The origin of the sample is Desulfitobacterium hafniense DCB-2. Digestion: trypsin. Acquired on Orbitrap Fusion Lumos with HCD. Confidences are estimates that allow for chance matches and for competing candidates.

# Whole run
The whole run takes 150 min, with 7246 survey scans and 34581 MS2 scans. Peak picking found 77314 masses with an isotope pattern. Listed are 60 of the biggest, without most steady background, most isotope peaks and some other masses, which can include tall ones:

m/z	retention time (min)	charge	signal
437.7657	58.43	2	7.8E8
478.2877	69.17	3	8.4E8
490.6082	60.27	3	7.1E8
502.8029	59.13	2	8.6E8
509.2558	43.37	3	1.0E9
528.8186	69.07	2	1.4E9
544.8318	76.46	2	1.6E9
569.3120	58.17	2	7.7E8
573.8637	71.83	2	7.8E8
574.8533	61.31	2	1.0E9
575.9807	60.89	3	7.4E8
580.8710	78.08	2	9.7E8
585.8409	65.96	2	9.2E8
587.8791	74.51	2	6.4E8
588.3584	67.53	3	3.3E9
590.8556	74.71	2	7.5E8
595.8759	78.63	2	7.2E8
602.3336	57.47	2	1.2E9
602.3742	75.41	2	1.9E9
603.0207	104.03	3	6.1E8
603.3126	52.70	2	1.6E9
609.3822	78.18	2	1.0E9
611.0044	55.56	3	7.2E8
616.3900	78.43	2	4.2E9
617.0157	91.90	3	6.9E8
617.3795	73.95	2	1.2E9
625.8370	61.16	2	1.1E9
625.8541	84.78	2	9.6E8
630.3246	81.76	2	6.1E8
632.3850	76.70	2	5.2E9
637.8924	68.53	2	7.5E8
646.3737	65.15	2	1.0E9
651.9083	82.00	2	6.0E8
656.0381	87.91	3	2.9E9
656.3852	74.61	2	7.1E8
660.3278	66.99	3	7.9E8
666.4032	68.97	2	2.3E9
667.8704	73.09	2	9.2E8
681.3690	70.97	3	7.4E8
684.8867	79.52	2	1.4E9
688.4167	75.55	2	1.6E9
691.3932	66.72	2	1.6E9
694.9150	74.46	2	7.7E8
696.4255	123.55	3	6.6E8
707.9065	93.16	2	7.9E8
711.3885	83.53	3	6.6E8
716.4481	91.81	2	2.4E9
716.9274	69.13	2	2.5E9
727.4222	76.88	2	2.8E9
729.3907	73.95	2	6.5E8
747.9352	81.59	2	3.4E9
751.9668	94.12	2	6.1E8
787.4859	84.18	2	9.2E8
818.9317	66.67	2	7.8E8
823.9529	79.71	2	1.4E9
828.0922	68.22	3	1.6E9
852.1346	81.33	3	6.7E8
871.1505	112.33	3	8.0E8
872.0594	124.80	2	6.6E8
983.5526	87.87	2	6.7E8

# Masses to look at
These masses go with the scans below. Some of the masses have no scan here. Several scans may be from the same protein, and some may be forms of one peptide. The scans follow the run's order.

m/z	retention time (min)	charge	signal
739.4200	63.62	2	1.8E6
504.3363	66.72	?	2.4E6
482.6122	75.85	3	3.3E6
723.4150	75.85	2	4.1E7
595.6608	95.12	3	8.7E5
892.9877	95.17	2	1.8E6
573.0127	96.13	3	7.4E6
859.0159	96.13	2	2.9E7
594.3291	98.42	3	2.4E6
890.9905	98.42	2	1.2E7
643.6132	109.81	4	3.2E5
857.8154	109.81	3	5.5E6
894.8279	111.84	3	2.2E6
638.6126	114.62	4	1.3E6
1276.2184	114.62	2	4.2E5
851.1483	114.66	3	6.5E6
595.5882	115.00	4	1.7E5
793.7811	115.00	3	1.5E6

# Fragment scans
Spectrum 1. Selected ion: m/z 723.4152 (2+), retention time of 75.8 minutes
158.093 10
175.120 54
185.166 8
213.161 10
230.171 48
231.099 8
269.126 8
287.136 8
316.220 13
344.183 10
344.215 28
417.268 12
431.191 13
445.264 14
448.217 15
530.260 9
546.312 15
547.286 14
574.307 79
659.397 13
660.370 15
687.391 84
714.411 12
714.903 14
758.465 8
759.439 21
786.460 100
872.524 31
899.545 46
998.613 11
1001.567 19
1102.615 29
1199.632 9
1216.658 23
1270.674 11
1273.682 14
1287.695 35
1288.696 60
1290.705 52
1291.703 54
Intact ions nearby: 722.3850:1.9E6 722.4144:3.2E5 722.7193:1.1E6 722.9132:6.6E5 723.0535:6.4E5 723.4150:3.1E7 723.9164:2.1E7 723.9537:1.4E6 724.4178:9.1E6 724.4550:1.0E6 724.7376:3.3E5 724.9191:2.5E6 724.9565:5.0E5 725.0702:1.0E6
Matched peaks:
175.12 → y1 +R
448.22 → y4 +GSE
547.29 → y5 +V
660.37 → y6 +I
759.44 → y7 +V
872.52 → y8 +I
1001.57 → y9 +E
1102.62 → y10 +T
344.22 → b1 +[TMT6plex]-N
445.26 → b2 +T
574.31 → b3 +E
687.39 → b4 +I
786.46 → b5 +V
899.55 → b6 +I
998.61 → b7 +V
158.09 → y1-17
287.14 → y2-17
431.19 → y4-17
530.26 → y5-17
316.22 → a1
417.27 → a2
546.31 → a3
659.40 → a4
758.47 → a5
714.41 → parent-18(2+)
714.90 → parent-17(2+)
185.17 → internal-IV-28
213.16 → internal-IV
231.10 → internal-TE
344.18 → internal-TEI
230.17 → whole tag
Candidate sequences: {"[TMT6plex]-NTEIVIVGSER": "confident"}
Source protein: Ig domain protein (Dhaf_4481, B8FWI4)

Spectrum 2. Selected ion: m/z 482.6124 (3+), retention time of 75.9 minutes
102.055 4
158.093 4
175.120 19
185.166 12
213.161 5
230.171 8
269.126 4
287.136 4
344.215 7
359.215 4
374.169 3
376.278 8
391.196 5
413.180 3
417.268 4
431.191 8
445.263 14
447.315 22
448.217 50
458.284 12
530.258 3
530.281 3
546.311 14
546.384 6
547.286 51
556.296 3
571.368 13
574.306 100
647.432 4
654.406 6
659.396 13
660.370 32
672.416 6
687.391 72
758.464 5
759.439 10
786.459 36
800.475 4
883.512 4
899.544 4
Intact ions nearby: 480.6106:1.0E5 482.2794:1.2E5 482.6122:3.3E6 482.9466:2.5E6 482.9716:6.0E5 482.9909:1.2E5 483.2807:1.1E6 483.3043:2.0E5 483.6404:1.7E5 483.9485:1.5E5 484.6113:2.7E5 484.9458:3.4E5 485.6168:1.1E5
The same neutral mass as scan 1, at another charge and at about the same time. Shared peaks include that scan's b4, b5, b6, y1, y4, y5, y6 and y7.
Matched peaks:
175.12 → y1 +R
391.20 → y3 +SE
448.22 → y4 +G
547.29 → y5 +V
660.37 → y6 +I
759.44 → y7 +V
344.22 → b1 +[TMT6plex]-N
445.26 → b2 +T
574.31 → b3 +E
687.39 → b4 +I
786.46 → b5 +V
899.54 → b6 +I
158.09 → y1-17
287.14 → y2-17
374.17 → y3-17
431.19 → y4-17
530.26 → y5-17
556.30 → b3-18
417.27 → a2
546.31 → a3
659.40 → a4
758.46 → a5
185.17 → internal-IV-28
213.16 → internal-IV
102.06 → immonium E
230.17 → whole tag
Candidate sequences: {"[TMT6plex]-NTEIVIVGSER": "confident"}
Source protein: Ig domain protein (Dhaf_4481, B8FWI4)

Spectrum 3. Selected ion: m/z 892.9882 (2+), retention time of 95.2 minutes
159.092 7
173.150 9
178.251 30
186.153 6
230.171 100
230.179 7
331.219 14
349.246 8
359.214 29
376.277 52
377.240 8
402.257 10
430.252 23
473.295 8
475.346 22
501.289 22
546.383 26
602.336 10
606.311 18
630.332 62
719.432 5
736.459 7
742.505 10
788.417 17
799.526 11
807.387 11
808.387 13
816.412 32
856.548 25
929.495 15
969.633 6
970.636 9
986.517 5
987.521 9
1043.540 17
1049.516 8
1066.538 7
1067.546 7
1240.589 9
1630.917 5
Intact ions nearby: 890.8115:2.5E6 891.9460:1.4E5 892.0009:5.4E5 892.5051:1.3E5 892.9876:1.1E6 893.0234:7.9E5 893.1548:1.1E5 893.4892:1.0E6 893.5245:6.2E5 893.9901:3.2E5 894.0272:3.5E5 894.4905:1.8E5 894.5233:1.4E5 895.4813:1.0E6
Matched peaks:
376.28 → y1 +K[TMT6plex]
475.35 → y2 +V
546.38 → y3 +A
736.46 → y4 +W[Trp->Kynurenin]
377.24 → b1 +[TMT6plex]-F
606.31 → b3 +ND
807.39 → b5 +SN
1049.52 → b7 +LE
719.43 → y4-17
349.25 → a1
159.09 → immonium W
230.17 → whole tag
Candidate sequences: {"[TMT6plex]-FNDSNLEW[Trp->Kynurenin]AVK[TMT6plex]": "fairly confident"}
Source protein: Ig domain protein (Dhaf_4481, B8FWI4)

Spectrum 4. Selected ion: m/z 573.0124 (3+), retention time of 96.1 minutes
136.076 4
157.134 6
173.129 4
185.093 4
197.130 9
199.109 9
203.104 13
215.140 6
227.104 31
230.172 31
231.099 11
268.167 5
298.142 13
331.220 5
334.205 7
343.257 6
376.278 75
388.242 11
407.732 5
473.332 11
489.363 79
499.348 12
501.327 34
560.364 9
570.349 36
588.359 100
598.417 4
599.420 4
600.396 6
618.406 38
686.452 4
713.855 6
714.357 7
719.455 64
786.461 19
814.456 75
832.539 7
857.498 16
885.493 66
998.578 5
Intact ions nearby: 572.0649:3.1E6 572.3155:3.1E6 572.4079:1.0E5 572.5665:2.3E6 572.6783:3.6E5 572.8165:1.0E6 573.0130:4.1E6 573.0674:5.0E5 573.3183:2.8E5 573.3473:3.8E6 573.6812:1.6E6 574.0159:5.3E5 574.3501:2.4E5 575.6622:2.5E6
Matched peaks:
376.28 → y1 +K[TMT6plex]
489.36 → y2 +L
618.41 → y3 +E
719.46 → y4 +T
832.54 → y5 +I
331.22 → b1 +[TMT6plex]-T
388.24 → b2 +G
501.33 → b3 +L
588.36 → b4 +S
814.46 → b6 +PE
885.49 → b7 +A
998.58 → b8 +I
600.40 → y3-18
570.35 → b4-18
473.33 → a3
560.36 → a4
786.46 → a6
857.50 → a7
185.09 → internal-SP
197.13 → internal-IT-18
199.11 → internal-PE-28
203.10 → internal-TE-28
215.14 → internal-IT
227.10 → internal-PE
231.10 → internal-TE
298.14 → internal-PEA
230.17 → whole tag
Candidate sequences: {"[TMT6plex]-TGLSPEAITELK[TMT6plex]": "confident"}
Source protein: Ig domain protein (Dhaf_4481, B8FWI4)

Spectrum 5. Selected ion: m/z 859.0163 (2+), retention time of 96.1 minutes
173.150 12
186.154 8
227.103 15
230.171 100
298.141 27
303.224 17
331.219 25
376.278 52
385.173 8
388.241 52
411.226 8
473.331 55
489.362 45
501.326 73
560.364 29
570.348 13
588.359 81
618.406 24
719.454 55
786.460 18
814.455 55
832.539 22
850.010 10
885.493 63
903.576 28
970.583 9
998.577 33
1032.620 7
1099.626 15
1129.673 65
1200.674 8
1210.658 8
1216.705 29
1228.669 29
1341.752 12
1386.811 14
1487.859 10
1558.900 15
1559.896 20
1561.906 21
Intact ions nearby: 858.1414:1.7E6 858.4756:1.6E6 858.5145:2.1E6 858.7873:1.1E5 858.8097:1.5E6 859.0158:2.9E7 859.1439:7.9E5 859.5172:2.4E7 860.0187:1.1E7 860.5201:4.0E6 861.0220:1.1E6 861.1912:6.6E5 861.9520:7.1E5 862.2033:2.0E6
Same neutral mass as scan 4, in a different charge state and at about the same time. The peaks in common include scan 4's b6, b7, b8, y1, y2, y3, y4 and y5.
Matched peaks:
376.28 → y1 +K[TMT6plex]
489.36 → y2 +L
618.41 → y3 +E
719.45 → y4 +T
832.54 → y5 +I
903.58 → y6 +A
1032.62 → y7 +E
1129.67 → y8 +P
1216.71 → y9 +S
1386.81 → y11 +GL
331.22 → b1 +[TMT6plex]-T
388.24 → b2 +G
501.33 → b3 +L
588.36 → b4 +S
814.46 → b6 +PE
885.49 → b7 +A
998.58 → b8 +I
1099.63 → b9 +T
1228.67 → b10 +E
1341.75 → b11 +L
570.35 → b4-18
1210.66 → b10-18
303.22 → a1
473.33 → a3
560.36 → a4
786.46 → a6
970.58 → a8
1200.67 → a10
850.01 → parent-18(2+)
227.10 → internal-PE
298.14 → internal-PEA
385.17 → internal-SPEA
411.23 → internal-PEAI
230.17 → whole tag
Candidate sequences: {"[TMT6plex]-TGLSPEAITELK[TMT6plex]": "confident"}
Source protein: Ig domain protein (Dhaf_4481, B8FWI4)

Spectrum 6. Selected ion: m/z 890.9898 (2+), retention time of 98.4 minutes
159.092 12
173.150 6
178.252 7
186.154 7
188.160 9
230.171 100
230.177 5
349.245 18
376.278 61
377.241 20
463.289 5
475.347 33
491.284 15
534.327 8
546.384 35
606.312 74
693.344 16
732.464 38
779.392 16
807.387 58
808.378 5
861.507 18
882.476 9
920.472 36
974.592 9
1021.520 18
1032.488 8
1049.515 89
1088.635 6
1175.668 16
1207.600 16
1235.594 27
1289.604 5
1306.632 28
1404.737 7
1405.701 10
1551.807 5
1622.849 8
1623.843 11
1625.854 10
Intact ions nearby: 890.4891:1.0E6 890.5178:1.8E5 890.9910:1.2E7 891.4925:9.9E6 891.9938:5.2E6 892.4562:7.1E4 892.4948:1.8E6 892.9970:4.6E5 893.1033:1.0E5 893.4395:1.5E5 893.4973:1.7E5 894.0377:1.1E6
Against scan 3, the neutral mass is about 4.00 Da lighter. Shared peaks include scan 3's b1, b3, b5, b7, y1, y2 and y3. Shifted by that mass: that scan's y4 to 732.46.
Matched peaks:
376.28 → y1 +K[TMT6plex]
475.35 → y2 +V
546.38 → y3 +A
732.46 → y4 +W
861.51 → y5 +E
974.59 → y6 +L
1088.64 → y7 +N
1175.67 → y8 +S
1404.74 → y10 +ND
377.24 → b1 +[TMT6plex]-F
491.28 → b2 +N
606.31 → b3 +D
693.34 → b4 +S
807.39 → b5 +N
920.47 → b6 +L
1049.52 → b7 +E
1235.59 → b8 +W
1306.63 → b9 +A
1405.70 → b10 +V
1032.49 → b7-17
1289.60 → b9-17
349.25 → a1
463.29 → a2
779.39 → a5
1021.52 → a7
1207.60 → a8
882.48 → parent-17(2+)
159.09 → immonium W
230.17 → whole tag
Candidate sequences: {"[TMT6plex]-FNDSNLEWAVK[TMT6plex]": "confident"}
Source protein: Ig domain protein (Dhaf_4481, B8FWI4)

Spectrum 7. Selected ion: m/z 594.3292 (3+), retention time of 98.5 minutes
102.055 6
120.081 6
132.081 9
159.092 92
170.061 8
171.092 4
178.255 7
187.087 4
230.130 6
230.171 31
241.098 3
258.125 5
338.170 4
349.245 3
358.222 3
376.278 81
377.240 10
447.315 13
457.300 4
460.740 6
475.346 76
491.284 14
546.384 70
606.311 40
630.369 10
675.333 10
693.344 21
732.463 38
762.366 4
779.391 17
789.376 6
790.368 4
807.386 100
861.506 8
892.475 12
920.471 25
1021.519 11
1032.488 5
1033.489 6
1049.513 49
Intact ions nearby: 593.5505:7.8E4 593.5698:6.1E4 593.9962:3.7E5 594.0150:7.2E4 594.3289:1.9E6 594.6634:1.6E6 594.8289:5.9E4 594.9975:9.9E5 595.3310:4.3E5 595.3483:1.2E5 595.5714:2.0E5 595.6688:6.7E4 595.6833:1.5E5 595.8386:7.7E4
The same neutral mass as scan 6, at another charge and at about the same time. The peaks in common include scan 6's b5, b6, b7, y1, y2, y3, y4 and y5.
Matched peaks:
376.28 → y1 +K[TMT6plex]
475.35 → y2 +V
546.38 → y3 +A
732.46 → y4 +W
861.51 → y5 +E
377.24 → b1 +[TMT6plex]-F
491.28 → b2 +N
606.31 → b3 +D
693.34 → b4 +S
807.39 → b5 +N
920.47 → b6 +L
1049.51 → b7 +E
358.22 → y4-17(2+)
675.33 → b4-18
789.38 → b5-18
790.37 → b5-17
1032.49 → b7-17
349.25 → a1
779.39 → a5
892.48 → a6
1021.52 → a7
230.13 → internal-WA-28
258.13 → internal-WA
102.06 → immonium E
120.08 → immonium F
159.09 → immonium W
230.17 → whole tag
1033.49 → b7-17 M+1
Candidate sequences: {"[TMT6plex]-FNDSNLEWAVK[TMT6plex]": "confident"}
Source protein: Ig domain protein (Dhaf_4481, B8FWI4)

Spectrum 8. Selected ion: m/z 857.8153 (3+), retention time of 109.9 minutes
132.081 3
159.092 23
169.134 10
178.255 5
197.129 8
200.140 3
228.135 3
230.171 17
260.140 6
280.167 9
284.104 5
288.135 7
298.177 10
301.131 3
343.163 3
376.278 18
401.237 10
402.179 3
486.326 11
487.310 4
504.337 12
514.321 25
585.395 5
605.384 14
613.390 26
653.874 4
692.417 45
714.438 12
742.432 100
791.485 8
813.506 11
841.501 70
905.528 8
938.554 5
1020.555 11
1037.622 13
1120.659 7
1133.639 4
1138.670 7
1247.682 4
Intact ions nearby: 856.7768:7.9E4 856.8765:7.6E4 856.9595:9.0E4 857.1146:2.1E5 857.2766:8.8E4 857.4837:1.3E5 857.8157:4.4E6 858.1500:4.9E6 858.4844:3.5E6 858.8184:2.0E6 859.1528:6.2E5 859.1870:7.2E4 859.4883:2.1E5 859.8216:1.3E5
Matched peaks:
376.28 → y1 +K[TMT6plex]
504.34 → y2 +Q
605.38 → y3 +T
692.42 → y4 +S
791.49 → y5 +V
905.53 → y6 +N
1020.56 → y7 +D
1133.64 → y8 +L
1247.68 → y9 +N
401.24 → b2 +[TMT6plex]-GN
514.32 → b3 +L
613.39 → b4 +V
742.43 → b5 +E
841.50 → b6 +V
938.55 → b7 +P
1037.62 → b8 +V
1138.67 → b9 +T
487.31 → y2-17
1120.66 → b9-18
486.33 → a3
585.40 → a4
714.44 → a5
813.51 → a6
169.13 → internal-VP-28
197.13 → internal-VP
200.14 → internal-NL-28
228.14 → internal-NL
260.14 → internal-TW-28
280.17 → internal-PVT-18
288.14 → internal-TW
298.18 → internal-PVT
301.13 → internal-WN
343.16 → internal-NLD
402.18 → internal-TWN
159.09 → immonium W
230.17 → whole tag
Candidate sequences: {"[TMT6plex]-GNLVEVPVTWNLDNVSTQK[TMT6plex]": "confident"}
Source protein: Ig domain protein (Dhaf_4481, B8FWI4)

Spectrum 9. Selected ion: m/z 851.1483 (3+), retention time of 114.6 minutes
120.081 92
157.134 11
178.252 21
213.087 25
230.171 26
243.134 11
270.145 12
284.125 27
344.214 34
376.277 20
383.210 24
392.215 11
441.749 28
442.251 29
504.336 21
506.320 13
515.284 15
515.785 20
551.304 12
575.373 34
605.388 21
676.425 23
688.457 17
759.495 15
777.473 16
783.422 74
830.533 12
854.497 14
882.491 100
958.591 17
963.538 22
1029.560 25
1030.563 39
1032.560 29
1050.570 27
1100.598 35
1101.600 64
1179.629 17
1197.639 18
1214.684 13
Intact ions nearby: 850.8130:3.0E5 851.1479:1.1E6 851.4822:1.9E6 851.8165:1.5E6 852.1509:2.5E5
Matched peaks:
376.28 → y1 +K[TMT6plex]
504.34 → y2 +Q
575.37 → y3 +A
688.46 → y4 +L
759.50 → y5 +A
830.53 → y6 +A
958.59 → y8 +GA
506.32 → b2 +[TMT6plex]-IY
605.39 → b3 +V
676.43 → b4 +A
777.47 → b5 +T
963.54 → b7 +GE
1050.57 → b8 +S
1197.64 → b9 +F
1032.56 → b8-18
1179.63 → b9-18
284.13 → internal-PDA
120.08 → immonium F
230.17 → whole tag
Candidate sequences: {"[TMT6plex]-IYVATGESFPDALGAAALAQK[TMT6plex]": "confident"}
Source protein: Ig domain protein (Dhaf_4481, B8FWI4)

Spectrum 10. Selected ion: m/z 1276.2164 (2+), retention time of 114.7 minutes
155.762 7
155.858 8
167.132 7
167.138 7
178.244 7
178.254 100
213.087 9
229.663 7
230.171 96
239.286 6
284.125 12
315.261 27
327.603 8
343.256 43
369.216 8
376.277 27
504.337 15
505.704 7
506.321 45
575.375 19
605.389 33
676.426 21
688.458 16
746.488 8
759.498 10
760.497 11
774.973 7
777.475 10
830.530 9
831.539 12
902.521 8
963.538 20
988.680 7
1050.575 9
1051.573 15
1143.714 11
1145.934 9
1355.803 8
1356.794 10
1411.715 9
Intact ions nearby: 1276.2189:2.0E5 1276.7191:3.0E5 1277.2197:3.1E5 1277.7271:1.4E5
Same neutral mass as scan 9, at another charge and at about the same time. The peaks in common include scan 9's b7, b8, y1, y2, y3, y4, y5 and y6.
Matched peaks:
376.28 → y1 +K[TMT6plex]
504.34 → y2 +Q
575.38 → y3 +A
688.46 → y4 +L
759.50 → y5 +A
830.53 → y6 +A
343.26 → b1 +[TMT6plex]-I
506.32 → b2 +Y
605.39 → b3 +V
676.43 → b4 +A
777.48 → b5 +T
963.54 → b7 +GE
1050.58 → b8 +S
315.26 → a1
213.09 → internal-PD
284.13 → internal-PDA
230.17 → whole tag
Candidate sequences: {"[TMT6plex]-IYVATGESFPDALGAAALAQK[TMT6plex]": "confident"}
Source protein: Ig domain protein (Dhaf_4481, B8FWI4)

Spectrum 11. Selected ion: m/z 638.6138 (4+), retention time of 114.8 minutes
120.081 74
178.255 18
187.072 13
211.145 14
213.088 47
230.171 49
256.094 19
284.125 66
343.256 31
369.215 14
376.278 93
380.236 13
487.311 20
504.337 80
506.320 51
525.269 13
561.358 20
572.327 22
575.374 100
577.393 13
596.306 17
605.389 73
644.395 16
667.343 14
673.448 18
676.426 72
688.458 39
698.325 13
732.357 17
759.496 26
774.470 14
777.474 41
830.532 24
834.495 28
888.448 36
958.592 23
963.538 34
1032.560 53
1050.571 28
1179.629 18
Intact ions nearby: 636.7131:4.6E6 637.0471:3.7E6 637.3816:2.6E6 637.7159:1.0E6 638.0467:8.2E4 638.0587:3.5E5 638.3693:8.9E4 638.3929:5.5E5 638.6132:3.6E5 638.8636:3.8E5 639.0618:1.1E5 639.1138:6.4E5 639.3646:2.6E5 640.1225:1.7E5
The same neutral mass as scan 9, at another charge and at about the same time. Shared peaks include scan 9's b8, y1, y2, y3, y4, y5, y6 and y8.
Matched peaks:
376.28 → y1 +K[TMT6plex]
504.34 → y2 +Q
575.37 → y3 +A
688.46 → y4 +L
759.50 → y5 +A
830.53 → y6 +A
958.59 → y8 +GA
343.26 → b1 +[TMT6plex]-I
506.32 → b2 +Y
605.39 → b3 +V
676.43 → b4 +A
777.47 → b5 +T
834.50 → b6 +G
963.54 → b7 +E
1050.57 → b8 +S
487.31 → y2-17
1032.56 → b8-18
1179.63 → b9-18
577.39 → a3
187.07 → internal-GE
213.09 → internal-PD
284.13 → internal-PDA
525.27 → internal-PDALGA
120.08 → immonium F
230.17 → whole tag
Candidate sequences: {"[TMT6plex]-IYVATGESFPDALGAAALAQK[TMT6plex]": "confident"}
Source protein: Ig domain protein (Dhaf_4481, B8FWI4)

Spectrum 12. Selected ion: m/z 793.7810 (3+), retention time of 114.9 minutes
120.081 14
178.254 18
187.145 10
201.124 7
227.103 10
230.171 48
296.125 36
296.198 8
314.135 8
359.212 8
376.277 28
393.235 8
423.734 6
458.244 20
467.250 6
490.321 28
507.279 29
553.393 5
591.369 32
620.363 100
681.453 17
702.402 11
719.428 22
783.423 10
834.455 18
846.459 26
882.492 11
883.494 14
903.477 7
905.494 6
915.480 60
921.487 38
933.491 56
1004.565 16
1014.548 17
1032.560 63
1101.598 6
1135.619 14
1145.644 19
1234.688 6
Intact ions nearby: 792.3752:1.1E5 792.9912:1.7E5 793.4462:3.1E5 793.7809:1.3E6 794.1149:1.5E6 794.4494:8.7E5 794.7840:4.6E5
Matched peaks:
376.28 → y1 +K[TMT6plex]
490.32 → y2 +N
591.37 → y3 +T
719.43 → y4 +Q
834.46 → y5 +D
921.49 → y6 +S
1135.62 → y8 +TL
1234.69 → y9 +V
393.24 → b1 +[TMT6plex]-Y
507.28 → b2 +N
620.36 → b3 +L
846.46 → b5 +PE
933.49 → b6 +S
1032.56 → b7 +V
1145.64 → b8 +I
702.40 → y4-17
903.48 → y6-18
915.48 → b6-18
1014.55 → b7-18
905.49 → a6
1004.57 → a7
201.12 → internal-VT
227.10 → internal-PE
296.13 → internal-PES-18
314.14 → internal-PES
230.17 → whole tag
Candidate sequences: {"[TMT6plex]-YNLPESVIVTLSDQTNK[TMT6plex]": "confident"}
Source protein: Ig domain protein (Dhaf_4481, B8FWI4)

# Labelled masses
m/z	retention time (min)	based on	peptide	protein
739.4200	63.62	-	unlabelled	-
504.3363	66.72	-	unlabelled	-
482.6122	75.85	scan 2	[TMT6plex]-NTEIVIVGSER	Ig domain protein (B8FWI4)
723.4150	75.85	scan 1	[TMT6plex]-NTEIVIVGSER	Ig domain protein (B8FWI4)
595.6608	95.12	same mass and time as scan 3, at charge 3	[TMT6plex]-FNDSNLEW[Trp->Kynurenin]AVK[TMT6plex]	Ig domain protein (B8FWI4)
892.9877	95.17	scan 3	[TMT6plex]-FNDSNLEW[Trp->Kynurenin]AVK[TMT6plex]	Ig domain protein (B8FWI4)
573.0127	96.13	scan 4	[TMT6plex]-TGLSPEAITELK[TMT6plex]	Ig domain protein (B8FWI4)
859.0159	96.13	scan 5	[TMT6plex]-TGLSPEAITELK[TMT6plex]	Ig domain protein (B8FWI4)
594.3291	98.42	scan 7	[TMT6plex]-FNDSNLEWAVK[TMT6plex]	Ig domain protein (B8FWI4)
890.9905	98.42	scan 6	[TMT6plex]-FNDSNLEWAVK[TMT6plex]	Ig domain protein (B8FWI4)
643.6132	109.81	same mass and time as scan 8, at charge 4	[TMT6plex]-GNLVEVPVTWNLDNVSTQK[TMT6plex]	Ig domain protein (B8FWI4)
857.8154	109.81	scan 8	[TMT6plex]-GNLVEVPVTWNLDNVSTQK[TMT6plex]	Ig domain protein (B8FWI4)
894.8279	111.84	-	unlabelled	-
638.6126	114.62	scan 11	[TMT6plex]-IYVATGESFPDALGAAALAQK[TMT6plex]	Ig domain protein (B8FWI4)
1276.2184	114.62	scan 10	[TMT6plex]-IYVATGESFPDALGAAALAQK[TMT6plex]	Ig domain protein (B8FWI4)
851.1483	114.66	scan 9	[TMT6plex]-IYVATGESFPDALGAAALAQK[TMT6plex]	Ig domain protein (B8FWI4)
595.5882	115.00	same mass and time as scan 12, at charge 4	[TMT6plex]-YNLPESVIVTLSDQTNK[TMT6plex]	Ig domain protein (B8FWI4)
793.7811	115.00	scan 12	[TMT6plex]-YNLPESVIVTLSDQTNK[TMT6plex]	Ig domain protein (B8FWI4)

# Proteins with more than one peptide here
- Scans 1, 2, 3, 4, 5, 6, 7, 8, 9, 10, 11 and 12: 6 peptides of Ig domain protein (Dhaf_4481, B8FWI4). These scans cover residues 89-100, 202-212, 253-273, 355-373, 416-432 and 480-490 of its 637 residues.